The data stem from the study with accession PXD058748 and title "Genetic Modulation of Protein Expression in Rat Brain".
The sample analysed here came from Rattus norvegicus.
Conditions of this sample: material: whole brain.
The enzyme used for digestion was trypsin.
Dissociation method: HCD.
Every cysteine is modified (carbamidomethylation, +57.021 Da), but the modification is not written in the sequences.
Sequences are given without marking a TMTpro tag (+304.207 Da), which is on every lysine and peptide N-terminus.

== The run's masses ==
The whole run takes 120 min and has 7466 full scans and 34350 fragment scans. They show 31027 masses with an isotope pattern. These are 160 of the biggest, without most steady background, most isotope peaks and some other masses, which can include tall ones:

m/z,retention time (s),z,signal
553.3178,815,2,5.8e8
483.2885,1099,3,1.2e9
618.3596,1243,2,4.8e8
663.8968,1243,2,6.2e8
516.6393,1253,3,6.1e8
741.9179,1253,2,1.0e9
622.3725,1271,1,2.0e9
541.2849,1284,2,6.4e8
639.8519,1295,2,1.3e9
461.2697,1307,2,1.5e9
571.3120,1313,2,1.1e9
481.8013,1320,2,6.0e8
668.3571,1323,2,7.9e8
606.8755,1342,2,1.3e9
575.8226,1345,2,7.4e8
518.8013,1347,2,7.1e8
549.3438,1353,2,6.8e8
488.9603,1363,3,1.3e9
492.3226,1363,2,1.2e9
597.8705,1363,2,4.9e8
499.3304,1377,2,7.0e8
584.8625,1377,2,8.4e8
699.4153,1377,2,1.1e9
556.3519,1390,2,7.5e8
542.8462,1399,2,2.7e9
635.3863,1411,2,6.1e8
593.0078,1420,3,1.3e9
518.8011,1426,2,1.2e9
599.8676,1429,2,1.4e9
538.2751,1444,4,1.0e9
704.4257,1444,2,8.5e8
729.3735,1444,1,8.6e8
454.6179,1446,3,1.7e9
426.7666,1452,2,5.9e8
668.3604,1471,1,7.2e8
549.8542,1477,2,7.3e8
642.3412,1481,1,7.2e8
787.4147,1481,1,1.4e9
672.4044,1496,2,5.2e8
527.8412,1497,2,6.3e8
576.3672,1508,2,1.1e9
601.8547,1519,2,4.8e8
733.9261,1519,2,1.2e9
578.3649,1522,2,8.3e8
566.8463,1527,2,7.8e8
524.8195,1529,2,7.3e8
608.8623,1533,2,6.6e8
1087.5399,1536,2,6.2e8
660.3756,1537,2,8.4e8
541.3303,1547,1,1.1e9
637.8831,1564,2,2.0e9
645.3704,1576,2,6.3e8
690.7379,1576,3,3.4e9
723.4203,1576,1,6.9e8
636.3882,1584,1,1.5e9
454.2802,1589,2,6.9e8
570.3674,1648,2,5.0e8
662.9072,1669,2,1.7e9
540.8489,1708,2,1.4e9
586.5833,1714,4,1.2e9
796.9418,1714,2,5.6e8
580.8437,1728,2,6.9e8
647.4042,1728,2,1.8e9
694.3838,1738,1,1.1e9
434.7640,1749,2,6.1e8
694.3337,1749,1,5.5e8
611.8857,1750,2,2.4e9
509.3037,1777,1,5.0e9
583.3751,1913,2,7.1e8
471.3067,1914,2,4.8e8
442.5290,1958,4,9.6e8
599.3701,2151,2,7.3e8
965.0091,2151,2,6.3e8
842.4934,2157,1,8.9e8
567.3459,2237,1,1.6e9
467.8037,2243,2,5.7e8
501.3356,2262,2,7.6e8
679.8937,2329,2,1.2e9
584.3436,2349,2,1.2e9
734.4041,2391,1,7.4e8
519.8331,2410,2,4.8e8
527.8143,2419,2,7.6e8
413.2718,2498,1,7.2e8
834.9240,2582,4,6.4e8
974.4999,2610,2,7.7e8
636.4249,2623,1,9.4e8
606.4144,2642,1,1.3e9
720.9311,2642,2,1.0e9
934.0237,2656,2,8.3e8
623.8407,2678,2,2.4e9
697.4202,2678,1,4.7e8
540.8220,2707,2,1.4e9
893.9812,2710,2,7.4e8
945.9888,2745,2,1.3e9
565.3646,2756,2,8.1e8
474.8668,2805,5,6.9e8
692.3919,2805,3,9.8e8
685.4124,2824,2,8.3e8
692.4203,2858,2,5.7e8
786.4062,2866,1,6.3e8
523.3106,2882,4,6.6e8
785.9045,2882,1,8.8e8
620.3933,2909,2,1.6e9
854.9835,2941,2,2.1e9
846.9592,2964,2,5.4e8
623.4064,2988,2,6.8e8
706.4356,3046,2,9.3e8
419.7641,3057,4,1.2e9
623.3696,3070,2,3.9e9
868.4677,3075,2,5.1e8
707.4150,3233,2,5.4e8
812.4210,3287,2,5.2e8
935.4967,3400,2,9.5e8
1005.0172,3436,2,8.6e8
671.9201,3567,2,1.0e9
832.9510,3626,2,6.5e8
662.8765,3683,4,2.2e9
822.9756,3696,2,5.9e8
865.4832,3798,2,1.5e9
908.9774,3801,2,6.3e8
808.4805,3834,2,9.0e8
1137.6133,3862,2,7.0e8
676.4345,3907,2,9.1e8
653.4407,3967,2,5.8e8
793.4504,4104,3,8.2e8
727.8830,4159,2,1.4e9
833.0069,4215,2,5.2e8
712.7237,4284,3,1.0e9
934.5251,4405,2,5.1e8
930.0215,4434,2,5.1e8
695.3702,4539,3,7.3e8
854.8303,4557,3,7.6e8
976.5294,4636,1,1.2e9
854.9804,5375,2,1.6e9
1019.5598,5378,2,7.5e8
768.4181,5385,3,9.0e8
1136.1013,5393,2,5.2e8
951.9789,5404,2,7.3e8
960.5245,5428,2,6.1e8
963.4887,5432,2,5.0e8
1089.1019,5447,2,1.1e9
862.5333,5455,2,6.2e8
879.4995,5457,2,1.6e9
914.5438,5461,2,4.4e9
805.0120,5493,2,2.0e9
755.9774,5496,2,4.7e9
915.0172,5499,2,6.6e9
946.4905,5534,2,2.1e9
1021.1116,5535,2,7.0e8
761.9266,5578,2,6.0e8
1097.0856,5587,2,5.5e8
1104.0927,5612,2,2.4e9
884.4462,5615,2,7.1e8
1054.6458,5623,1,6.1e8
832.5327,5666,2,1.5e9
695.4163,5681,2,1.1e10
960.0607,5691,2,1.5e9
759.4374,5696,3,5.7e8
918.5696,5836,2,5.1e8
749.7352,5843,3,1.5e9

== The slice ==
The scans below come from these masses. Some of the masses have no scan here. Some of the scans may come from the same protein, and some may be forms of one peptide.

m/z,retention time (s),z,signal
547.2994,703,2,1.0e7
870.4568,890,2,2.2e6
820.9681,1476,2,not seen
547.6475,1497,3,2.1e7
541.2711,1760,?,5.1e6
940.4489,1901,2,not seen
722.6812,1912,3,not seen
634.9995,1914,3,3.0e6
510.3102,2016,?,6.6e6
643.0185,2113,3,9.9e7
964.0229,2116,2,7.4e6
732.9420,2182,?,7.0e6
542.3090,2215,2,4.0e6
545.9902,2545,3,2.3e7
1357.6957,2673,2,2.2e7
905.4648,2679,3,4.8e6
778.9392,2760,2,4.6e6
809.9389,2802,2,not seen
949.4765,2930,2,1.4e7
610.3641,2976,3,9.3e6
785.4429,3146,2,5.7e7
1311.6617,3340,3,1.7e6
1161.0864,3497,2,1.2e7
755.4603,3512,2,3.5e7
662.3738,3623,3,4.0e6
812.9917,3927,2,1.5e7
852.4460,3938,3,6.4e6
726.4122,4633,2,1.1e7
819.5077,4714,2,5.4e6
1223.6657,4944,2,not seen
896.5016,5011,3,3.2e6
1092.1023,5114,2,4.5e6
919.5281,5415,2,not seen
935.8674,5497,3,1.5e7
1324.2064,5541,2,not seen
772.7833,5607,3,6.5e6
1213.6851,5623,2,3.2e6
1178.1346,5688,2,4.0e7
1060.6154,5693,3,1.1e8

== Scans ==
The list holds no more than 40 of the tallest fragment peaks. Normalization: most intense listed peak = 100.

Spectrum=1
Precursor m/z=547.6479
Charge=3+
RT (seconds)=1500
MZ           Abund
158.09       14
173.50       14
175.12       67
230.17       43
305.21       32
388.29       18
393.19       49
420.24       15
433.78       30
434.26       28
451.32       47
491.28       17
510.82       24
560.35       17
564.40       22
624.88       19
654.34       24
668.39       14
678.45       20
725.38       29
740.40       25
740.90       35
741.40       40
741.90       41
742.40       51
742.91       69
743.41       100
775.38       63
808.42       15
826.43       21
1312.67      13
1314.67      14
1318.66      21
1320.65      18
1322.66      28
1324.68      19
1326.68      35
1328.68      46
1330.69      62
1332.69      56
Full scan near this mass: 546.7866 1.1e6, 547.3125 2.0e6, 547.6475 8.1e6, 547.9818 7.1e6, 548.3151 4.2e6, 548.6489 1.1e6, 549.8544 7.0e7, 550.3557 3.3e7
Annotation: 175.12 y1 +R | 393.19 y3 +SM | 775.38 y7 | 434.26 b1 +E | 433.78 b2²⁺ +K | 510.82 b4²⁺ +PG | 560.35 b5²⁺ +V | 624.88 b6²⁺ +E | 668.39 b7²⁺ +S | 158.09 y1-NH3 | 305.21 tag ion
Best hit: EKPGVESMR, probability 0.99
From: Nck-associated protein 1 (Nckap1, P55161)

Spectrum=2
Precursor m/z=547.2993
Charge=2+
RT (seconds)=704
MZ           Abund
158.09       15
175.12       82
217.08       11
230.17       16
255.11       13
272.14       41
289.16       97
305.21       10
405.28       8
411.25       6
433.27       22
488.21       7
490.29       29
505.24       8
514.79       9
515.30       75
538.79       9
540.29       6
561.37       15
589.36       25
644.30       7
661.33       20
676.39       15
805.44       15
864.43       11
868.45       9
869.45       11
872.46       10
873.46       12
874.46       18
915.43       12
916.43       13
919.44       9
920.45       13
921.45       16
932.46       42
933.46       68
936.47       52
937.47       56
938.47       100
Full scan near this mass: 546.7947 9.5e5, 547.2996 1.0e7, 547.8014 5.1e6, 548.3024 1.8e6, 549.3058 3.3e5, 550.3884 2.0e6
Annotation: 175.12 y1 +R | 289.16 y2 +N | 505.24 y4 +SE | 661.33 y6 +GV | 433.27 b1 +Q | 490.29 b2 +G | 589.36 b3 +V | 676.39 b4 +S | 805.44 b5 +E | 158.09 y1-NH3 | 272.14 y2-NH3 | 488.21 y4-NH3 | 644.30 y6-NH3 | 405.28 a1 | 561.37 a3 | 538.79 parent-NH3²⁺ | 217.08 internal SE | 305.21 tag ion
Best hit: QGVSENR, probability 0.99
From: Plasma membrane calcium-transporting ATPase 4 (Atp2b4, Q64542)

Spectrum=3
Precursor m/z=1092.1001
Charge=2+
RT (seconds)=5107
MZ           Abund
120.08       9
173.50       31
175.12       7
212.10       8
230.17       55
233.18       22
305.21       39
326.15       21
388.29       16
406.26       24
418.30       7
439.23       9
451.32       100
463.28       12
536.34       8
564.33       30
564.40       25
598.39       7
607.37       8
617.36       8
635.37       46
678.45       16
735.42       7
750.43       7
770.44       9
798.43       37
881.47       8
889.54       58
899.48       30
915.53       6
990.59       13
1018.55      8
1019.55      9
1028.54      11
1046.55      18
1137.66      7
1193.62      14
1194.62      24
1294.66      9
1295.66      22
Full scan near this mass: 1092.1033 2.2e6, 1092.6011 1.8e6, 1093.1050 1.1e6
Annotation: 451.32 y1 +K | 564.40 y2 +I | 678.45 y3 +N | 889.54 y5 +PN | 990.59 y6 +T | 1137.66 y7 +F | 406.26 b1 +T | 463.28 b2 +G | 564.33 b3 +T | 635.37 b4 +A | 798.43 b5 +Y | 899.48 b6 +T | 1046.55 b7 +F | 1193.62 b8 +F | 1294.66 b9 +T | 617.36 b4-H2O | 881.47 b6-H2O | 1028.54 b7-H2O | 536.34 a3 | 607.37 a4 | 770.44 a5 | 1018.55 a7 | 212.10 internal PN | 326.15 internal PNN | 439.23 internal PNNI | 120.08 imm. F | 305.21 tag ion | 1019.55 a7 isotope
Best hit: TGTAYTFFTPNNIK, probability 0.99
From: Probable ATP-dependent RNA helicase DDX5 (Ddx5, A0A8I6G4Y3)

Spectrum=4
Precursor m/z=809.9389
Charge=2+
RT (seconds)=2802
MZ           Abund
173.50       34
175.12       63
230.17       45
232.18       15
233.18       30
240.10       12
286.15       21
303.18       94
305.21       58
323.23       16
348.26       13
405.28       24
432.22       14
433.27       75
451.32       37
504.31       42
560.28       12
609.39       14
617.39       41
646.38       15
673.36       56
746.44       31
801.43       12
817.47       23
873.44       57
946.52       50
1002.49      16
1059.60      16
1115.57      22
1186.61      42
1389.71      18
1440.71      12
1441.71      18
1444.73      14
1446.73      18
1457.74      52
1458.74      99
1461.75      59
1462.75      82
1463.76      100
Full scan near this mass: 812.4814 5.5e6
Annotation: 175.12 y1 +R | 303.18 y2 +Q | 432.22 y3 +E | 560.28 y4 +Q | 673.36 y5 +L | 873.44 y7 +AE | 1002.49 y8 +E | 1115.57 y9 +L | 1186.61 y10 +A | 433.27 b1 +Q | 504.31 b2 +A | 617.39 b3 +L | 746.44 b4 +E | 817.47 b5 +A | 946.52 b6 +E | 1059.60 b7 +L | 286.15 y2-NH3 | 405.28 a1 | 801.43 parent-NH3²⁺ | 305.21 tag ion
Best hit: QALEAELQEQR, probability 0.99
From: Golgin subfamily A member 4 (Golga4, Q5U4E6)

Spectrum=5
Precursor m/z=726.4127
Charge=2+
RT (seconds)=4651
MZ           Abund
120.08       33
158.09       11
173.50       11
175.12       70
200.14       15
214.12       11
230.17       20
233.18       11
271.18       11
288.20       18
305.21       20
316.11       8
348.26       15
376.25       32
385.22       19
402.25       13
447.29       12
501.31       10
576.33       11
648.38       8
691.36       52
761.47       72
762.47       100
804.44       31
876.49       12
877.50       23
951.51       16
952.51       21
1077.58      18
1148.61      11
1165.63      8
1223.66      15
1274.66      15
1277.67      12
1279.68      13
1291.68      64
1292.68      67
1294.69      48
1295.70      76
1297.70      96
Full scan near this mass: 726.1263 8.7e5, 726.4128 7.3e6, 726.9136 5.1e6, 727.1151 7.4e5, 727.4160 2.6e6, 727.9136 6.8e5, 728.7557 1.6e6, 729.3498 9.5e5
Annotation: 175.12 y1 +R | 288.20 y2 +I | 402.25 y3 +N | 501.31 y4 +V | 648.38 y5 +F | 761.47 y6 +L | 876.49 y7 +D | 376.25 b1 +A | 447.29 b2 +A | 576.33 b3 +E | 691.36 b4 +D | 804.44 b5 +L | 951.51 b6 +F | 158.09 y1-NH3 | 271.18 y2-NH3 | 385.22 y3-NH3 | 348.26 a1 | 316.11 internal AED | 120.08 imm. F | 305.21 tag ion
Best hit: AAEDLFVNIR, probability 0.99
From: Nck-associated protein 1 (Nckap1, P55161)

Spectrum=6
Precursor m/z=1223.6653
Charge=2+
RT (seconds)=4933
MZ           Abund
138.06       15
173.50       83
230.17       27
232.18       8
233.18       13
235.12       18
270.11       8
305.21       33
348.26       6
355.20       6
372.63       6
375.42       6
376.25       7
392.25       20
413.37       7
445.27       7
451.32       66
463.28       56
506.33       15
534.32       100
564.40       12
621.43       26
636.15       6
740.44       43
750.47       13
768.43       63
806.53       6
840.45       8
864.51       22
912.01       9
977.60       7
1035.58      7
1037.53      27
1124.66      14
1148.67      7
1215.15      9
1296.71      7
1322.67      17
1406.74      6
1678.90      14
Annotation: 451.32 y1 +K | 564.40 y2 +L | 621.43 y3 +G | 750.47 y4 +E | 864.51 y5 +N | 977.60 y6 +I | 1124.66 y7 +F | 1296.71 y9 +GD | 1678.90 y13 | 392.25 b1 +S | 463.28 b2 +A | 534.32 b3 +A | 768.43 b5 +PH | 1037.53 b8 +PGD | 1322.67 b11 +IGD | 445.27 b2-H2O | 506.33 a3 | 740.44 a5 | 1215.15 parent-NH3²⁺ | 235.12 internal PH | 270.11 internal PGD | 305.21 tag ion
Best hit: SAAPHPGDIGDFINEGLK, probability 0.99
From: Cadherin-2 (Cdh2, A6J2E5)

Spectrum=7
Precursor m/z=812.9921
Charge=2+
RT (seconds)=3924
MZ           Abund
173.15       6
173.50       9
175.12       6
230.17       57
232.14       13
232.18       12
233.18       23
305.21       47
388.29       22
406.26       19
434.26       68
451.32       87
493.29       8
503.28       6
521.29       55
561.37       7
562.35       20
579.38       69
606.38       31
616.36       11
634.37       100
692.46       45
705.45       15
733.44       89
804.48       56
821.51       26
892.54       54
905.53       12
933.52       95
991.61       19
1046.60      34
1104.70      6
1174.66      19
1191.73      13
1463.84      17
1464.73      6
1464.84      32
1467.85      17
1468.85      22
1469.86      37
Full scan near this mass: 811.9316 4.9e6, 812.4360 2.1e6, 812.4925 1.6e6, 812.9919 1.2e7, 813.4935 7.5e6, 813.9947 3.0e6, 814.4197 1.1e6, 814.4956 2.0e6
Annotation: 451.32 y1 +K | 579.38 y2 +Q | 692.46 y3 +I | 821.51 y4 +E | 892.54 y5 +A | 991.61 y6 +V | 1104.70 y7 +L | 1191.73 y8 +S | 434.26 b1 +E | 521.29 b2 +S | 634.37 b3 +L | 733.44 b4 +V | 804.48 b5 +A | 933.52 b6 +E | 1046.60 b7 +I | 1174.66 b8 +Q | 561.37 y2-H2O | 562.35 y2-NH3 | 503.28 b2-H2O | 616.36 b3-H2O | 406.26 a1 | 493.29 a2 | 606.38 a3 | 705.45 a4 | 905.53 a6 | 305.21 tag ion
Best hit: ESLVAEIQK, probability 0.99
From: histidine--tRNA ligase (Hars2, F1M9C9)

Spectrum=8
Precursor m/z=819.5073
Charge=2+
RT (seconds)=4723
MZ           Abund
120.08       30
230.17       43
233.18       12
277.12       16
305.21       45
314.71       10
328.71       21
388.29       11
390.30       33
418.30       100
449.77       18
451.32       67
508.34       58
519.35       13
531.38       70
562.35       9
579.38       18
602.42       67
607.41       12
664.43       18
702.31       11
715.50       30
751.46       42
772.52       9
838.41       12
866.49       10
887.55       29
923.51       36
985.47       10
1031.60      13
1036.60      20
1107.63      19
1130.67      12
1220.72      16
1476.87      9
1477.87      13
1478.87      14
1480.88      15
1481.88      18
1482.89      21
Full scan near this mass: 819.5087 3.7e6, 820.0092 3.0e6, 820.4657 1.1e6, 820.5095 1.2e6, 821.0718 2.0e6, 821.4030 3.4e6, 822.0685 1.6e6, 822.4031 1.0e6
Annotation: 451.32 y1 +K | 508.34 y2 +G | 607.41 y3 +V | 664.43 y4 +G | 751.46 y5 +S | 866.49 y6 +D | 923.51 y7 +G | 1036.60 y8 +L | 1107.63 y9 +A | 1220.72 y10 +L | 418.30 b1 +L | 531.38 b2 +L | 602.42 b3 +A | 715.50 b4 +L | 772.52 b5 +G | 887.55 b6 +D | 1031.60 b8 +SG | 1130.67 b9 +V | 390.30 a1 | 305.21 tag ion
Best hit: LLALGDSGVGK, probability 0.99
From: Ras-related protein Rab-27B (Rab27b, Q99P74)

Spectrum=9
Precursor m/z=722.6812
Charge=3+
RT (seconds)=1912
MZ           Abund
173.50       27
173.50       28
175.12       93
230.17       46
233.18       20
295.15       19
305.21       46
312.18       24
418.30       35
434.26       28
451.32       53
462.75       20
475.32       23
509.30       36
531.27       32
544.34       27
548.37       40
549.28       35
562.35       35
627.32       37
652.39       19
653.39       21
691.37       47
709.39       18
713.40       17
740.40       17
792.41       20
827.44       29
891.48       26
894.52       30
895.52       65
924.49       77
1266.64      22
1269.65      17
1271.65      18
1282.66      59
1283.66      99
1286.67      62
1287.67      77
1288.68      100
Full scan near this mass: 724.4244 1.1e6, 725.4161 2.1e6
Annotation: 175.12 y1 +R | 312.18 y2 +H | 627.32 y5 +SEV | 740.40 y6 +L | 827.44 y7 +S | 924.49 y8 +P | 462.75 y8²⁺ | 418.30 b1 +I | 475.32 b2 +G | 562.35 b3 +S | 709.39 b4 +M[+15.9949] | 295.15 y2-NH3 | 544.34 b3-H2O | 691.37 b4-H2O | 305.21 tag ion
Best hit: IGSM[+15.9949]SDESDPSLSEVHR, probability 0.99
From: Kinesin family member 21A (Predicted), isoform CRA_b (Kif21a_predicted, A6K7Q4)

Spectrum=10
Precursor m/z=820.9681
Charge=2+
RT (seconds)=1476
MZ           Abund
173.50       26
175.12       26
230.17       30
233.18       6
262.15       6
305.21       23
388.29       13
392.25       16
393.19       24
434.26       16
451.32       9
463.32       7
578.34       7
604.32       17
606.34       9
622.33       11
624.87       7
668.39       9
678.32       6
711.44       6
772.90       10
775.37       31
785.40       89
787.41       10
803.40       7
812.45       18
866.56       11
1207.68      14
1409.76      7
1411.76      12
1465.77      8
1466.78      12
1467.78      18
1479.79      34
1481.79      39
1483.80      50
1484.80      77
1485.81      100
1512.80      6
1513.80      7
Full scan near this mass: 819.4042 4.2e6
The same neutral mass as scan 1, at another charge and at about the same time. Shared peaks include scan 1's b1, b6²⁺, b7²⁺, y1, y3 and y7.
Annotation: 175.12 y1 +R | 393.19 y3 +SM | 678.32 y6 +GVE | 775.37 y7 +P | 1207.68 y8 +K | 434.26 b1 +E | 866.56 b2 +K | 624.87 b6²⁺ | 668.39 b7²⁺ +S | 812.45 parent-NH3²⁺ | 305.21 tag ion
Best hit: EKPGVESMR, probability 0.99
From: Nck-associated protein 1 (Nckap1, P55161)

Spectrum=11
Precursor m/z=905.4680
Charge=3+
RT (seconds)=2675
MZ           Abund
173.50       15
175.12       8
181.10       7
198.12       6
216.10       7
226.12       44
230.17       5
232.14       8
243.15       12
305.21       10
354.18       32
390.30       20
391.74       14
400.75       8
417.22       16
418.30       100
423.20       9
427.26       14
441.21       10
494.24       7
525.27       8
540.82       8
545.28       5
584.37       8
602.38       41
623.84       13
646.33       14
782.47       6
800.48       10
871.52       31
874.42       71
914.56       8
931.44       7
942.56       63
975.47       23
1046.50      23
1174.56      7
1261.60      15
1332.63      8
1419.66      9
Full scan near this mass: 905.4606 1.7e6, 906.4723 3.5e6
Annotation: 175.12 y1 +R | 232.14 y2 +G | 417.22 y4 +GQ | 545.28 y5 +Q | 646.33 y6 +T | 874.42 y8 +PM | 975.47 y9 +T | 1046.50 y10 +A | 1174.56 y11 +Q | 1261.60 y12 +S | 1332.63 y13 +A | 1419.66 y14 +S | 418.30 b1 +L | 602.38 b3 +PS | 800.48 b5 +PT | 871.52 b6 +A | 942.56 b7 +A | 584.37 b3-H2O | 782.47 b5-H2O | 390.30 a1 | 914.56 a7 | 198.12 internal PQ-CO | 216.10 internal QS | 226.12 internal PQ | 354.18 internal PQQ | 441.21 internal PQQS | 525.27 internal PSPTAA | 305.21 tag ion
Best hit: LPSPTAAPQQSASQATPMTQGQGR, probability 0.99
From: Synapsin-1 (Syn1, P09951)

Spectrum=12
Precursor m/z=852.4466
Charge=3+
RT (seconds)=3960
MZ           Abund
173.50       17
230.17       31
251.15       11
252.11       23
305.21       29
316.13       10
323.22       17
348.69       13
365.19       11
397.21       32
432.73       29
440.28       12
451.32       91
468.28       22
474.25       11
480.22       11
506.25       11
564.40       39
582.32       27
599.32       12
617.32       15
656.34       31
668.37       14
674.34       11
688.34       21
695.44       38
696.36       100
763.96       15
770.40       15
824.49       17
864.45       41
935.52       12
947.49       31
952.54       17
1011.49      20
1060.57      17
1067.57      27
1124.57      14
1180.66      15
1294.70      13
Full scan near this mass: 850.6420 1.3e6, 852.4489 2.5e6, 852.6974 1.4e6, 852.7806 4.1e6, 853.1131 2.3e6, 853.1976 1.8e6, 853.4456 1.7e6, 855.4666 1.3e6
Annotation: 451.32 y1 +K | 564.40 y2 +L | 695.44 y3 +M | 824.49 y4 +E | 952.54 y5 +Q | 1067.57 y6 +D | 1180.66 y7 +I | 1294.70 y8 +N | 468.28 b1 +Y | 582.32 b2 +N | 696.36 b3 +N | 864.45 b5 +PA | 1011.49 b6 +M[+15.9949] | 1124.57 b7 +L | 688.34 b9²⁺ +HN | 935.52 y5-NH3 | 947.49 b6-CH4SO | 1060.57 b7-CH4SO | 440.28 a1 | 668.37 a3 | 251.15 internal LH | 252.11 internal HN | 316.13 internal PAM[+15.9949] | 365.19 internal LHN | 480.22 internal HNID | 305.21 tag ion
Best hit: YNNPAM[+15.9949]LHNIDQEMLK, probability 0.99
From: COP9 signalosome complex subunit 3 (Cops3, Q68FW9)

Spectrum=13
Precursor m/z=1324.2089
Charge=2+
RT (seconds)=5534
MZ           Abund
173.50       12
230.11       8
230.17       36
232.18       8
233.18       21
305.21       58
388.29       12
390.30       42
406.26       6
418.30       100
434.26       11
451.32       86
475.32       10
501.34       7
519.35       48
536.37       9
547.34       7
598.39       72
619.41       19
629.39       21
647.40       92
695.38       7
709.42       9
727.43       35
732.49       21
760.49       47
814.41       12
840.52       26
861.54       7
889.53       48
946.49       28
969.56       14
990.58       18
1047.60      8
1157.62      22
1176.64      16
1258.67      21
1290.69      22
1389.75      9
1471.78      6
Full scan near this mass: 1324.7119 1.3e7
Annotation: 451.32 y1 +K | 598.39 y2 +F | 727.43 y3 +E | 840.52 y4 +L | 969.56 y5 +E | 1157.62 y7 +GM | 1258.67 y8 +T | 1471.78 y10 +NV | 418.30 b1 +L | 519.35 b2 +T | 647.40 b3 +Q | 760.49 b4 +I | 889.53 b5 +E | 990.58 b6 +T | 1047.60 b7 +G | 1176.64 b8 +E | 1290.69 b9 +N | 1389.75 b10 +V | 709.42 y3-H2O | 501.34 b2-H2O | 629.39 b3-H2O | 390.30 a1 | 619.41 a3 | 732.49 a4 | 861.54 a5 | 230.11 internal TQ | 305.21 tag ion
Best hit: LTQIETGENVTGMELEFK, probability 0.99
From: protein-tyrosine-phosphatase (Ptprd, A0ABK0LD14)

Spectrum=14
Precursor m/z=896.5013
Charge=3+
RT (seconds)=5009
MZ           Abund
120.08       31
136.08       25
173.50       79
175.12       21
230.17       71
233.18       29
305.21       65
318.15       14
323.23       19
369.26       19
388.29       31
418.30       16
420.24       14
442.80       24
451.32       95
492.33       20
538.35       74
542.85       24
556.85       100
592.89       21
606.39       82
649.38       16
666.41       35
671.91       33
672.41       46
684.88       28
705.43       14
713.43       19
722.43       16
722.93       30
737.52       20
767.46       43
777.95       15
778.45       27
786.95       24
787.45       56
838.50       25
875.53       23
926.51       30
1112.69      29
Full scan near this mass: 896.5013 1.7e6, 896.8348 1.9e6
Annotation: 451.32 y1 +K | 538.35 y2 +S | 666.41 y3 +Q | 767.46 y4 +T | 838.50 y5 +A | 737.52 b1 +K | 369.26 b1²⁺ | 442.80 b2²⁺ +F | 492.33 b3²⁺ +V | 1112.69 b4 +E | 556.85 b4²⁺ | 606.39 b5²⁺ +V | 671.91 b6²⁺ +M | 722.43 b7²⁺ +T | 786.95 b8²⁺ +E | 649.38 y3-NH3 | 713.43 b7-H2O²⁺ | 777.95 b8-H2O²⁺ | 120.08 imm. F | 136.08 imm. Y | 305.21 tag ion | 672.41 b6²⁺ isotope | 778.45 b8-H2O²⁺ isotope
Best hit: KFVEVMTEYNATQSK, probability 0.99
From: Syntaxin-1B (Stx1b, P61265)

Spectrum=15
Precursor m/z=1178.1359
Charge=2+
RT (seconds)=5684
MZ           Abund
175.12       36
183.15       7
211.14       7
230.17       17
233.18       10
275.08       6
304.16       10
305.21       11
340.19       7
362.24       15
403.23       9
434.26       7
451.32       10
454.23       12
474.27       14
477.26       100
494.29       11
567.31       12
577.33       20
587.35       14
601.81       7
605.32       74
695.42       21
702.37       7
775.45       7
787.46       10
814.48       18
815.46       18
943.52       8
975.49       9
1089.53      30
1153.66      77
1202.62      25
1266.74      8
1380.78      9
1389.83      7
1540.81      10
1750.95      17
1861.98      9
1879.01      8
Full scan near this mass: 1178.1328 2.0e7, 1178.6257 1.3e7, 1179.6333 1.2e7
Annotation: 175.12 y1 +R | 304.16 y2 +E | 403.23 y3 +V | 474.27 y4 +A | 587.35 y5 +L | 814.48 y7 +NI | 943.52 y8 +E | 1153.66 y10 +PI | 577.33 y10²⁺ | 1266.74 y11 +I | 1380.78 y12 +N | 1540.81 y13 +C | 1750.95 y15 +PL | 1879.01 y16 +Q | 362.24 b1 +G | 477.26 b2 +D | 605.32 b3 +Q | 702.37 b4 +P | 815.46 b5 +L | 975.49 b6 +C | 1089.53 b7 +N | 1202.62 b8 +I | 1861.98 y16-NH3 | 787.46 a5 | 183.15 internal PL-CO | 211.14 internal PL | 275.08 internal CN | 340.19 internal PIE | 454.23 internal DQPL | 567.31 internal PIENI | 305.21 tag ion
Best hit: GDQPLCNIPIENILAVER, probability 0.99
From: Ras GTPase-activating protein 3 (Rasa3, Q9QYJ2)

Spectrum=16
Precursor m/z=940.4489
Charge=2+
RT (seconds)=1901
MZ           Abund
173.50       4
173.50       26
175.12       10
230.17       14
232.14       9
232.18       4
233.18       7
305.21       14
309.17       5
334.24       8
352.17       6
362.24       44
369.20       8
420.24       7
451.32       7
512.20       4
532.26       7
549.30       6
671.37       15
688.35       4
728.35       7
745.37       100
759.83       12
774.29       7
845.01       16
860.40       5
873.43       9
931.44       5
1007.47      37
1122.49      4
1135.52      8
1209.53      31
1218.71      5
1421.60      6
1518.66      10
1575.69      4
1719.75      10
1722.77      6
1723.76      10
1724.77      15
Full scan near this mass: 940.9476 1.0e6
Annotation: 175.12 y1 +R | 232.14 y2 +G | 369.20 y3 +H | 532.26 y4 +Y | 688.35 y6 +GV | 745.37 y7 +G | 860.40 y8 +D | 1007.47 y9 +F | 1122.49 y10 +D | 1209.53 y11 +S | 1421.60 y13 +PD | 1518.66 y14 +P | 759.83 y14²⁺ | 362.24 b1 +G | 671.37 b4 +PPD | 873.43 b6 +SD | 1135.52 b8 +FD | 352.17 y3-NH3 | 728.35 y7-NH3 | 334.24 a1 | 931.44 parent-H2O²⁺ | 512.20 internal PPDSD | 305.21 tag ion
Best hit: GPPDSDFDGGVYHGR, probability 0.99
From: Ubiquitin-conjugating enzyme E2, J1 (Ube2j1, A0A8I6A9S4)

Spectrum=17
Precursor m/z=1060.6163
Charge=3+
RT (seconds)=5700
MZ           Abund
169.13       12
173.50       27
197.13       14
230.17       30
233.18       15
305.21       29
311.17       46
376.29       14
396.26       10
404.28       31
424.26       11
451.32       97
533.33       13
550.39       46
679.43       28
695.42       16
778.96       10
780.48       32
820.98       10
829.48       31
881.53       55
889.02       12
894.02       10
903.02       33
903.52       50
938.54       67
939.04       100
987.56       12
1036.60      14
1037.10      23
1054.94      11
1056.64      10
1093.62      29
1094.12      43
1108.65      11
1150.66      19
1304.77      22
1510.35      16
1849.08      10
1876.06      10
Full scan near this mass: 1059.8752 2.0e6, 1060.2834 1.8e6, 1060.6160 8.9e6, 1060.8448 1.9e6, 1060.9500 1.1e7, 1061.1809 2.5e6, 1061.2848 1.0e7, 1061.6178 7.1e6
Annotation: 451.32 y1 +K | 550.39 y2 +V | 679.43 y3 +E | 780.48 y4 +T | 881.53 y5 +T | 1108.65 y7 +NI | 1304.77 y9 +PV | 404.28 b1 +V | 533.33 b2 +E | 778.96 b12²⁺ | 829.48 b13²⁺ +T | 903.02 b14²⁺ +F | 1876.06 b15 +A | 938.54 b15²⁺ | 1036.60 b17²⁺ +PV | 1093.62 b18²⁺ +N | 1056.64 b7-NH3 | 894.02 b14-H2O²⁺ | 376.29 a1 | 1054.94 parent-NH3³⁺ | 169.13 internal PV-CO | 197.13 internal PV | 311.17 internal PVN | 424.26 internal PVNI | 305.21 tag ion | 903.52 b14²⁺ isotope | 939.04 b15²⁺ isotope | 1037.10 b17²⁺ isotope | 1094.12 b18²⁺ isotope
Best hit: VETGILRPGMVVTFAPVNITTEVK, probability 0.99
From: Elongation factor 1-alpha 2 (Eef1a2, P62632)

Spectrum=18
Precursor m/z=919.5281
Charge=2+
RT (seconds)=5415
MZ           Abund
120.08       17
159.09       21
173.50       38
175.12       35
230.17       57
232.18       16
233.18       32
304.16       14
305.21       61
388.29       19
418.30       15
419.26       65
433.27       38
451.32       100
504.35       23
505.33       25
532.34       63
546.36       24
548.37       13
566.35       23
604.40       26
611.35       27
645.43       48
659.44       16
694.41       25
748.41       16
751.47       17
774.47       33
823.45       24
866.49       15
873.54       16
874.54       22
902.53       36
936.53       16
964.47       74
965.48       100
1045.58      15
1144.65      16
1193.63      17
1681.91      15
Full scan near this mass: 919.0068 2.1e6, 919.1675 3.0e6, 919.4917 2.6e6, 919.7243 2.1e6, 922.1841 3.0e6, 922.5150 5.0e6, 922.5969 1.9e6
Annotation: 451.32 y1 +K | 566.35 y2 +D | 694.41 y3 +Q | 823.45 y4 +E | 936.53 y5 +L | 1193.63 y7 +EQ | 419.26 b1 +N | 532.34 b2 +L | 645.43 b3 +I | 774.47 b4 +E | 902.53 b5 +Q | 1144.65 b7 +LE | 504.35 a2 | 874.54 a5 | 305.21 tag ion
Best hit: NLIEQLEQDK, probability 0.99
From: Golgin subfamily A member 4 (Golga4, Q5U4E6)

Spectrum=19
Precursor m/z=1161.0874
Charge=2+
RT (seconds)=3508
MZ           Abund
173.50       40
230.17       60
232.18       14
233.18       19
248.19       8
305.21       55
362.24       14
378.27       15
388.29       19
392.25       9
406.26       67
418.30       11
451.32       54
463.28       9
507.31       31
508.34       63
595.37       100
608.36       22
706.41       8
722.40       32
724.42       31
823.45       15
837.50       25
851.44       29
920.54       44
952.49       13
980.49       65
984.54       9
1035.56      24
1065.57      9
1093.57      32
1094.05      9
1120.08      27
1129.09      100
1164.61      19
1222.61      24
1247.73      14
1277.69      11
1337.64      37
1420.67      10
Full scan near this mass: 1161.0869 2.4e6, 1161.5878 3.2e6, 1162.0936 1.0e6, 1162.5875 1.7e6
Annotation: 451.32 y1 +K | 508.34 y2 +G | 595.37 y3 +S | 724.42 y4 +E | 837.50 y5 +L | 984.54 y6 +M[+15.9949] | 406.26 b1 +T | 507.31 b2 +T | 608.36 b3 +T | 722.40 b4 +N | 851.44 b5 +E | 980.49 b6 +E | 1093.57 b7 +L | 1222.61 b8 +E | 1337.64 b9 +D | 706.41 y4-H2O | 920.54 y6-CH4SO | 1035.56 y7-CH4SO | 1164.61 y8-CH4SO | 1277.69 y9-CH4SO | 1420.67 b10-CH4SO | 378.27 a1 | 823.45 a5 | 952.49 a6 | 1065.57 a7 | 1129.09 parent-CH4SO²⁺ | 305.21 tag ion
Best hit: TTTNEELEDM[+15.9949]LESGK, probability 0.99
From: Syntaxin-1B (Stx1b, P61265)

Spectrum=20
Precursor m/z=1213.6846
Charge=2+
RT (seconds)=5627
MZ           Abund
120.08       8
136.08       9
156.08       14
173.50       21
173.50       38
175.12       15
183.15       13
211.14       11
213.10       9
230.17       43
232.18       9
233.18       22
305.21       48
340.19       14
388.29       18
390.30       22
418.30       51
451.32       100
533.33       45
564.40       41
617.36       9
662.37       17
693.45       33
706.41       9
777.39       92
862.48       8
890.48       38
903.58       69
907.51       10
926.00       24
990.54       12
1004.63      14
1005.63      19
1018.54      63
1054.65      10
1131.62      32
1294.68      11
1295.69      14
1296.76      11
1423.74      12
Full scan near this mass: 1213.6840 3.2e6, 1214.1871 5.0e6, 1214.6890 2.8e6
Annotation: 451.32 y1 +K | 564.40 y2 +L | 693.45 y3 +E | 903.58 y5 +PL | 1004.63 y6 +T | 418.30 b1 +L | 533.33 b2 +D | 662.37 b3 +E | 777.39 b4 +D | 890.48 b5 +L | 1018.54 b6 +Q | 1131.62 b7 +L | 1294.68 b8 +Y | 390.30 a1 | 862.48 a5 | 990.54 a6 | 183.15 internal PL-CO | 211.14 internal PL | 340.19 internal PLE | 136.08 imm. Y | 305.21 tag ion | 1295.69 b8 isotope
Best hit: LDEDLQLYQTPLELK, probability 0.99
From: Nuclear pore complex protein Nup98-Nup96 (Nup98, P49793)

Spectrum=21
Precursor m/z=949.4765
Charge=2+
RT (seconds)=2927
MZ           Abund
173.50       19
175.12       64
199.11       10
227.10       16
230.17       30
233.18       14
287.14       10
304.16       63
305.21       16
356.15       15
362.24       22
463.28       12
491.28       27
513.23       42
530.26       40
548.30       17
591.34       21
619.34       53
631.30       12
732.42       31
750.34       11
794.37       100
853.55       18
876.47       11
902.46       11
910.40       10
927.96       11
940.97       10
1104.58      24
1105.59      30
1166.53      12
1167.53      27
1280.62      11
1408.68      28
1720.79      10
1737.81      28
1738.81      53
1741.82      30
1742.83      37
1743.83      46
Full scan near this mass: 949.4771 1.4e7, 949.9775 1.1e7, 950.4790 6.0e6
Annotation: 175.12 y1 +R | 304.16 y2 +E | 530.26 y4 +PE | 631.30 y5 +T | 794.37 y6 +Y | 1166.53 y10 | 362.24 b1 +G | 491.28 b2 +E | 548.30 b3 +G | 619.34 b4 +A | 732.42 b5 +I | 876.47 b7 +GS | 1104.58 b9 +LD | 287.14 y2-NH3 | 513.23 y4-NH3 | 463.28 a2 | 591.34 a4 | 940.97 parent-NH3²⁺ | 199.11 internal TP | 227.10 internal PE | 356.15 internal PEE | 305.21 tag ion | 1105.59 b9 isotope
Best hit: GEGAIGSLDYTPEER, probability 0.99
From: Ubiquitin-conjugating enzyme E2, J1 (Ube2j1, A0A8I6A9S4)

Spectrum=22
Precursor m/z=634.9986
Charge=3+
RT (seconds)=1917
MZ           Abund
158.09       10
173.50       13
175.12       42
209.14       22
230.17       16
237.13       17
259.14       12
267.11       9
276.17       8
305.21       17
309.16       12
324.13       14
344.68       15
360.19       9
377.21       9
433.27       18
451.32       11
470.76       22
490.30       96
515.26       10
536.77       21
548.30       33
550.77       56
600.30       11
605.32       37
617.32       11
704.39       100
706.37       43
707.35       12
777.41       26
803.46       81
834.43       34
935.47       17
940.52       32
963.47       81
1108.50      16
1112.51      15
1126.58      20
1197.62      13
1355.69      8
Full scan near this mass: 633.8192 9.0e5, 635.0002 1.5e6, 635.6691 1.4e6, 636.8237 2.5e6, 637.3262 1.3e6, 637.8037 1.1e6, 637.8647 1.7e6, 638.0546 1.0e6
Annotation: 175.12 y1 +R | 276.17 y2 +T | 377.21 y3 +T | 490.30 y4 +L | 605.32 y5 +D | 704.39 y6 +V | 803.46 y7 +V | 940.52 y8 +H | 470.76 y8²⁺ | 1126.58 y10 +GE | 1197.62 y11 +A | 1355.69 y13 +SA | 433.27 b1 +Q | 548.30 b2 +D | 706.37 b4 +SA | 777.41 b5 +A | 834.43 b6 +G | 963.47 b7 +E | 550.77 b8²⁺ +H | 600.30 b9²⁺ +V | 707.35 b11²⁺ +VD | 158.09 y1-NH3 | 259.14 y2-NH3 | 360.19 y3-NH3 | 617.32 b3-H2O | 935.47 a7 | 209.14 internal HV-CO | 237.13 internal HV | 267.11 internal EH | 324.13 internal GEH | 305.21 tag ion
Best hit: QDSAAGEHVVDLTTR, probability 0.99
From: Biorientation of chromosomes in cell division 1-like 1 (Bod1l1, M0RC54)

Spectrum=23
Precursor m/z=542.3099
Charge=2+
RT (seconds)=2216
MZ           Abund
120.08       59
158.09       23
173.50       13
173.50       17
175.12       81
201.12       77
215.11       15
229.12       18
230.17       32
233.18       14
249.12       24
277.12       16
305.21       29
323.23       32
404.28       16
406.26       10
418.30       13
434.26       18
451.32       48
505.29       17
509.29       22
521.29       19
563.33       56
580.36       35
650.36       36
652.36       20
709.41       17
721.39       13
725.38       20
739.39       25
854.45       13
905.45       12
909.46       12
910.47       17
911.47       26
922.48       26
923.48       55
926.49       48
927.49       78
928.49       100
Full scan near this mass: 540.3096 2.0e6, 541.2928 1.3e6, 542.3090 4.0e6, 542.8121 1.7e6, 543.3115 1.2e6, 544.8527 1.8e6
Annotation: 175.12 y1 +R | 650.36 y6 | 434.26 b1 +E | 505.29 b2 +A | 652.36 b3 +F | 739.39 b4 +S | 158.09 y1-NH3 | 215.11 y2-NH3 | 721.39 b4-H2O | 406.26 a1 | 120.08 imm. F | 305.21 tag ion
Best hit: EAFSIGR, probability 0.98
From: Protocadherin-8 (Pcdh8, D3ZE55)

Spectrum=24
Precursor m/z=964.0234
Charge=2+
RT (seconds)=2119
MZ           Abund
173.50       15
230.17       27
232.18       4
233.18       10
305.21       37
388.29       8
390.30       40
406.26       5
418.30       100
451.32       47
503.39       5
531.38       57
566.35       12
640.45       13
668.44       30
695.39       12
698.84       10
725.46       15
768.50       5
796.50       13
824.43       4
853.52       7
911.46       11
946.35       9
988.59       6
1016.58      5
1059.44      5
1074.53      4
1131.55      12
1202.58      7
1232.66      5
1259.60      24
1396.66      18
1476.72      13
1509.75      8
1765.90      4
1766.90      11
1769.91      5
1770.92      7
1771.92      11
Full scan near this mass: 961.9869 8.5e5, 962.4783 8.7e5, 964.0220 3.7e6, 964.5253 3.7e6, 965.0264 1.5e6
Annotation: 451.32 y1 +K | 566.35 y2 +D | 695.39 y3 +E | 824.43 y4 +E | 911.46 y5 +S | 1074.53 y6 +Y | 1131.55 y7 +G | 1202.58 y8 +A | 1259.60 y9 +G | 1396.66 y10 +H | 698.84 y10²⁺ | 1509.75 y11 +I | 418.30 b1 +I | 531.38 b2 +I | 668.44 b3 +H | 725.46 b4 +G | 796.50 b5 +A | 853.52 b6 +G | 1016.58 b7 +Y | 1232.66 b9 +SE | 1476.72 b11 +ED | 390.30 a1 | 503.39 a2 | 640.45 a3 | 768.50 a5 | 988.59 a7 | 305.21 tag ion
Best hit: IIHGAGYSEEDK, probability 0.99
From: Guanine nucleotide-binding protein subunit alpha-11 (Gna11, Q9JID2)

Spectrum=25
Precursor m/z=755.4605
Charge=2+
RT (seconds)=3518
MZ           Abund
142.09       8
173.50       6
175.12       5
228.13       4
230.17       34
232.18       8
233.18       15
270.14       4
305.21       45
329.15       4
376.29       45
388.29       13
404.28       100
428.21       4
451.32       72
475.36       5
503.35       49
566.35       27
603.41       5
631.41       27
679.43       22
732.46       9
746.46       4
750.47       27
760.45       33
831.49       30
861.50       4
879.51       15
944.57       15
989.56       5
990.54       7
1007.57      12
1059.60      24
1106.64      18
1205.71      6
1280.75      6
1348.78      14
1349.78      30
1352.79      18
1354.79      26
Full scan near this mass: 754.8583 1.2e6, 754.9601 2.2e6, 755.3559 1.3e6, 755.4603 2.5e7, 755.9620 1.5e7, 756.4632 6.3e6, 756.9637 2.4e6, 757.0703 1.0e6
Annotation: 451.32 y1 +K | 566.35 y2 +D | 679.43 y3 +L | 750.47 y4 +A | 879.51 y5 +E | 1007.57 y6 +Q | 1106.64 y7 +V | 404.28 b1 +V | 503.35 b2 +V | 631.41 b3 +Q | 760.45 b4 +E | 831.49 b5 +A | 944.57 b6 +L | 1059.60 b7 +D | 732.46 y4-H2O | 861.50 y5-H2O | 989.56 y6-H2O | 990.54 y6-NH3 | 376.29 a1 | 475.36 a2 | 603.41 a3 | 746.46 parent-H2O²⁺ | 228.13 internal VQ | 329.15 internal QEA | 428.21 internal VQEA | 305.21 tag ion
Best hit: VVQEALDK, probability 0.99
From: P-type phospholipid transporter (Abcb1a, A0A9K3Y745) (or a close relative)

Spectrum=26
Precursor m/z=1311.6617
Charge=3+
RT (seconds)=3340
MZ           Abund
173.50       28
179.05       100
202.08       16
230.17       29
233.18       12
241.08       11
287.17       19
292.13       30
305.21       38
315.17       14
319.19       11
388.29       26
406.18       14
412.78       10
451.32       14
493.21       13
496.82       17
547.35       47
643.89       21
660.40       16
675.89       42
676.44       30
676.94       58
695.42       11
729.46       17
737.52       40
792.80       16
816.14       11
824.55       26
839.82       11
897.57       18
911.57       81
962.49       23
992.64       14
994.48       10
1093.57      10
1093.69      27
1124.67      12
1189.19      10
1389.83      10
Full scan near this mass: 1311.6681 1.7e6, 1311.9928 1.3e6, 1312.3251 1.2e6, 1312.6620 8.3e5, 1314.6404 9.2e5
Annotation: 179.05 y1 +C | 292.13 y2 +L | 406.18 y4 +GG | 493.21 y5 +S | 737.52 b1 +K | 824.55 b2 +S | 412.78 b2²⁺ | 992.64 b4 +PA | 496.82 b4²⁺ | 1093.69 b5 +T | 547.35 b5²⁺ | 1389.83 b8 +PQA | 695.42 b8²⁺ | 911.57 b9²⁺ +K | 202.08 internal SGG | 315.17 internal SGGL | 729.46 internal PQAK | 305.21 tag ion
Best hit: KSPATPQAKPEGAAGAAAEEEEDEYSGGLC, probability 0.90
From: Gamma-soluble NSF attachment protein (Napg, A6IXL2)

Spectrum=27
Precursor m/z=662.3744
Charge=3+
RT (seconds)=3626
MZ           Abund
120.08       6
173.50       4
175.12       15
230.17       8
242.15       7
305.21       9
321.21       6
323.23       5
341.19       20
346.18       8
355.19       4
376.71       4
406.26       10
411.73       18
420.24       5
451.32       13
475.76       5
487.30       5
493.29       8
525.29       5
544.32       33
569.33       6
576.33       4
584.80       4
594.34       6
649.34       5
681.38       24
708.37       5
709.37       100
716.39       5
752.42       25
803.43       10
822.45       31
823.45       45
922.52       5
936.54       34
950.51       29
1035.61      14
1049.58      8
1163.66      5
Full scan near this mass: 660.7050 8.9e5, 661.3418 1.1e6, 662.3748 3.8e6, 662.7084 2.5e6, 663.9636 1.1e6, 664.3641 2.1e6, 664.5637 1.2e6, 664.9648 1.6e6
Annotation: 175.12 y1 +R | 487.30 y4 +AQI | 544.32 y5 +G | 681.38 y6 +H | 341.19 y6²⁺ | 752.42 y7 +A | 376.71 y7²⁺ | 823.45 y8 +A | 936.54 y9 +L | 1035.61 y10 +V | 1163.66 y11 +Q | 406.26 b1 +T | 493.29 b2 +S | 594.34 b3 +T | 709.37 b4 +D | 822.45 b5 +L | 950.51 b6 +Q | 1049.58 b7 +V | 576.33 b3-H2O | 922.52 a6 | 242.15 internal LQ | 305.21 tag ion
Best hit: TSTDLQVLAAHGAQIR, probability 0.99
From: spleen exonuclease (Pld4, A6KBW2)

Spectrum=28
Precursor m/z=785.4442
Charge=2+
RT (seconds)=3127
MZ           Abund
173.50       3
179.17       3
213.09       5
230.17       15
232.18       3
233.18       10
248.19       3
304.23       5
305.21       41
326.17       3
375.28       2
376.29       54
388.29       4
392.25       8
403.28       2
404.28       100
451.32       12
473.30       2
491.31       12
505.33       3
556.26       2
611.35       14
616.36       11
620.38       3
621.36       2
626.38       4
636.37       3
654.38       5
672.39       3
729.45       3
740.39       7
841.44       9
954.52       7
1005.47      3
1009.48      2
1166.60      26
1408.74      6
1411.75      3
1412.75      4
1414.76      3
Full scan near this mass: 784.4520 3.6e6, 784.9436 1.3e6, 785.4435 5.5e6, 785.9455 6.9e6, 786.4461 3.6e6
Annotation: 451.32 y1 +K | 611.35 y2 +C | 740.39 y3 +E | 841.44 y4 +T | 954.52 y5 +I | 1166.60 y7 +PD | 404.28 b1 +V | 616.36 b3 +PD | 729.45 b4 +I | 376.29 a1 | 213.09 internal PD | 326.17 internal PDI | 556.26 internal PDITE | 305.21 tag ion
Best hit: VPDITECK, probability 0.99
From: NADH dehydrogenase [ubiquinone] 1 beta subcomplex subunit 10 (Ndufb10, A6HCX0)

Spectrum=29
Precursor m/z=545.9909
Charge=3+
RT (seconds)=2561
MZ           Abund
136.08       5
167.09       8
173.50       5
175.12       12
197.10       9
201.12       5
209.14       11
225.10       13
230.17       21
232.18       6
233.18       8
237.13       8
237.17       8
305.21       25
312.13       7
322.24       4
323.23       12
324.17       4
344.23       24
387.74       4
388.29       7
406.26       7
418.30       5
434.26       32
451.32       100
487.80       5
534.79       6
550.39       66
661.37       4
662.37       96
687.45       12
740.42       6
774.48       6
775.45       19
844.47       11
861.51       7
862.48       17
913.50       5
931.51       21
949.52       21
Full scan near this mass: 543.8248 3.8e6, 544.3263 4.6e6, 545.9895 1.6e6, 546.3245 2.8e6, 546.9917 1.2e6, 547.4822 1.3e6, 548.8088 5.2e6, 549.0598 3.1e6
Annotation: 451.32 y1 +K | 550.39 y2 +V | 687.45 y3 +H | 344.23 y3²⁺ | 774.48 y4 +S | 387.74 y4²⁺ | 861.51 y5 +S | 487.80 y6²⁺ +I | 434.26 b1 +E | 662.37 b3 +ID | 775.45 b4 +I | 862.48 b5 +S | 949.52 b6 +S | 844.47 b5-H2O | 931.51 b6-H2O | 534.79 b7-H2O²⁺ | 406.26 a1 | 197.10 internal SH-CO | 201.12 internal IS | 209.14 internal HV-CO | 225.10 internal SH | 237.13 internal HV | 312.13 internal SSH | 324.17 internal SHV | 305.21 tag ion
Best hit: EIDISSHVK, probability 0.99
From: a variant or close relative of Ribosomal protein S6 kinase alpha-1 (Rps6ka1, Q63531)

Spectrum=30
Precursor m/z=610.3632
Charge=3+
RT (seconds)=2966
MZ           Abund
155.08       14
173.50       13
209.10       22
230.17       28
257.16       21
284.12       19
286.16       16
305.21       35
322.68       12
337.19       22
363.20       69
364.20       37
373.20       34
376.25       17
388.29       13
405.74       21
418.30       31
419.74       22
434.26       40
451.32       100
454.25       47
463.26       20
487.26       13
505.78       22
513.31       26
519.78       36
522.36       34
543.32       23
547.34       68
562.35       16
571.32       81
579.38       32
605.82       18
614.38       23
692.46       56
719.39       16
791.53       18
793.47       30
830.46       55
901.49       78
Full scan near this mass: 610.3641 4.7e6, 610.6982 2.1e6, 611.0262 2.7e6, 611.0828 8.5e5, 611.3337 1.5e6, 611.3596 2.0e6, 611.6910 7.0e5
Annotation: 451.32 y1 +K | 579.38 y2 +Q | 692.46 y3 +L | 791.53 y4 +V | 418.30 b1 +I | 547.34 b2 +E | 830.46 b5 +PAD | 901.49 b6 +A | 519.78 b7²⁺ +H | 562.35 y2-NH3 | 284.12 internal PAD | 305.21 tag ion
Best hit: IEPADAHVLQK, probability 0.99
From: N-alpha-acetyltransferase 50 (Naa50, A0A8I5ZQ10)

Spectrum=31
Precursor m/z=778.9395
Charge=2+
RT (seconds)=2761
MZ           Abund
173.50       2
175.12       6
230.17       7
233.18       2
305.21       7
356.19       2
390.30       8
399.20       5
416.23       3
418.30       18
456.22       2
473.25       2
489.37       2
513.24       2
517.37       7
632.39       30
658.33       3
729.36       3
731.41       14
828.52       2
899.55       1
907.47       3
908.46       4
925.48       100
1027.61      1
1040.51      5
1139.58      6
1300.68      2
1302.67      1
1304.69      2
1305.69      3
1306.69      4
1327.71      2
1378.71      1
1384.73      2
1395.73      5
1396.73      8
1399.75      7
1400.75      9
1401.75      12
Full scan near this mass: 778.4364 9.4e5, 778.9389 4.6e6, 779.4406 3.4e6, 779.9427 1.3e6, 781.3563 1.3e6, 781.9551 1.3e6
Annotation: 175.12 y1 +R | 416.23 y4 +PGS | 473.25 y5 +G | 658.33 y8 +GAG | 729.36 y9 +A | 925.48 y11 +PV | 1040.51 y12 +D | 1139.58 y13 +V | 418.30 b1 +L | 517.37 b2 +V | 632.39 b3 +D | 828.52 b5 +PV | 899.55 b6 +A | 1027.61 b8 +GA | 399.20 y4-NH3 | 456.22 y5-NH3 | 513.24 y6-NH3 | 907.47 y11-H2O | 908.46 y11-NH3 | 390.30 a1 | 489.37 a2 | 305.21 tag ion
Best hit: LVDPVAGAGGPGSR, probability 0.99
From: CD2 antigen cytoplasmic tail-binding protein 2 (Cd2bp2, F7FJA7)

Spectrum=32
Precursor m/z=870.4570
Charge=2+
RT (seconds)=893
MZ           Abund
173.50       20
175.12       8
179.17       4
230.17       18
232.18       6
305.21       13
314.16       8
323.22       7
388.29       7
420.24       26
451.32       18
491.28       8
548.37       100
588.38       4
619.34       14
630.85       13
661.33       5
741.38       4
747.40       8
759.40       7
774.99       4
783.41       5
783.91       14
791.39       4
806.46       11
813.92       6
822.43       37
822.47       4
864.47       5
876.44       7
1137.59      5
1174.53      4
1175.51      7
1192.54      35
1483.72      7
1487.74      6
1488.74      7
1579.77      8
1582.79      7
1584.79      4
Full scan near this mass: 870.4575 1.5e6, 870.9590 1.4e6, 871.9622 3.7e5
Annotation: 451.32 y1 +K | 548.37 y2 +P | 864.47 y5 +NSD | 420.24 b1 +D | 491.28 b2 +A | 619.34 b3 +Q | 747.40 b4 +Q | 876.44 b5 +E | 1192.54 b8 +NSD | 1174.53 b8-H2O | 1175.51 b8-NH3 | 305.21 tag ion
Best hit: DAQQENSDPK, probability 0.99
From: Biorientation of chromosomes in cell division 1-like 1 (Bod1l1, M0RC54)

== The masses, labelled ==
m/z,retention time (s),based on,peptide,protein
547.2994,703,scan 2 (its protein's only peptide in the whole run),QGVSENR,Atp2b4 (rests on one peptide)
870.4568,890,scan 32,DAQQENSDPK,Bod1l1
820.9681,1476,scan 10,EKPGVESMR,Nckap1
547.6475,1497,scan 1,EKPGVESMR,Nckap1
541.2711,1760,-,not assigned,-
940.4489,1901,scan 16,GPPDSDFDGGVYHGR,Ube2j1
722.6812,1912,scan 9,IGSM[+15.9949]SDESDPSLSEVHR,"Kinesin family member 21A (Predicted), isoform CRA_b (A6K7Q4)"
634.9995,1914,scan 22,QDSAAGEHVVDLTTR,Bod1l1
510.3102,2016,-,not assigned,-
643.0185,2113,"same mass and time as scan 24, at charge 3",IIHGAGYSEEDK,Gna11
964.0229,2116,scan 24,IIHGAGYSEEDK,Gna11
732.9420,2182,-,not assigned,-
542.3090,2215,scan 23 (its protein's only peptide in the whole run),EAFSIGR,Pcdh8 (rests on one peptide)
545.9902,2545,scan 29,EIDISSHVK,a variant or close relative of Rps6ka1
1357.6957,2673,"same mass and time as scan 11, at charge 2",LPSPTAAPQQSASQATPMTQGQGR,Syn1
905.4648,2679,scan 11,LPSPTAAPQQSASQATPMTQGQGR,Syn1
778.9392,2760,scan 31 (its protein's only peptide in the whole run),LVDPVAGAGGPGSR,Cd2bp2 (rests on one peptide)
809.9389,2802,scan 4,QALEAELQEQR,Golga4
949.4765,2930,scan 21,GEGAIGSLDYTPEER,Ube2j1
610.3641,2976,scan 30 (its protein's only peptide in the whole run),IEPADAHVLQK,Naa50 (rests on one peptide)
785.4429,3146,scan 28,VPDITECK,Ndufb10
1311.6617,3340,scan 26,KSPATPQAKPEGAAGAAAEEEEDEYSGGLC,Napg
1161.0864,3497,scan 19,TTTNEELEDM[+15.9949]LESGK,Stx1b
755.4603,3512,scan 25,VVQEALDK,Abcb1a (or a close relative)
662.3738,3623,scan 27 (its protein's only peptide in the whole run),TSTDLQVLAAHGAQIR,Pld4 (rests on one peptide)
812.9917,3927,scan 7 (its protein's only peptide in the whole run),ESLVAEIQK,Hars2 (rests on one peptide)
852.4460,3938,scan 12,YNNPAM[+15.9949]LHNIDQEMLK,Cops3
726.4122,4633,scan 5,AAEDLFVNIR,Nckap1
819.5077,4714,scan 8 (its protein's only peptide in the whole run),LLALGDSGVGK,Rab27b (rests on one peptide)
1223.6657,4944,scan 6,SAAPHPGDIGDFINEGLK,Cdh2
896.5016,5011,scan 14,KFVEVMTEYNATQSK,Stx1b
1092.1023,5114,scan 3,TGTAYTFFTPNNIK,Ddx5
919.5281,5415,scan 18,NLIEQLEQDK,Golga4
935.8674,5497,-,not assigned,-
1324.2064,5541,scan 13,LTQIETGENVTGMELEFK,Ptprd
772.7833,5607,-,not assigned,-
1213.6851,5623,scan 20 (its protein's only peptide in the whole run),LDEDLQLYQTPLELK,Nup98 (rests on one peptide)
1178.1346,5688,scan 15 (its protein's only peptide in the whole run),GDQPLCNIPIENILAVER,Rasa3 (rests on one peptide)
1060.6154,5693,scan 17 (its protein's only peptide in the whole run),VETGILRPGMVVTFAPVNITTEVK,Eef1a2 (rests on one peptide)

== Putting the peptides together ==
- Scans 1, 5 and 10: 2 peptides of Nck-associated protein 1 (Nckap1, P55161). These scans cover residues 306-315 and 658-666 of its 1128 residues.
- Scans 4 and 18: 2 peptides of Golgin subfamily A member 4 (Golga4, Q5U4E6). These scans cover residues 400-409 and 765-775 of its 2259 residues.
- Scans 14 and 19: 2 peptides of Syntaxin-1B (Stx1b, P61265). These scans cover residues 125-139 and 158-172 of its 288 residues.
- Scans 16 and 21: 2 peptides of Ubiquitin-conjugating enzyme E2, J1 (Ube2j1, A0A8I6A9S4). These scans cover residues 47-61 and 123-137 of its 318 residues.
- Scans 22 and 32: 2 peptides of Biorientation of chromosomes in cell division 1-like 1 (Bod1l1, M0RC54). These scans cover residues 304-313 and 1421-1435 of its 3039 residues.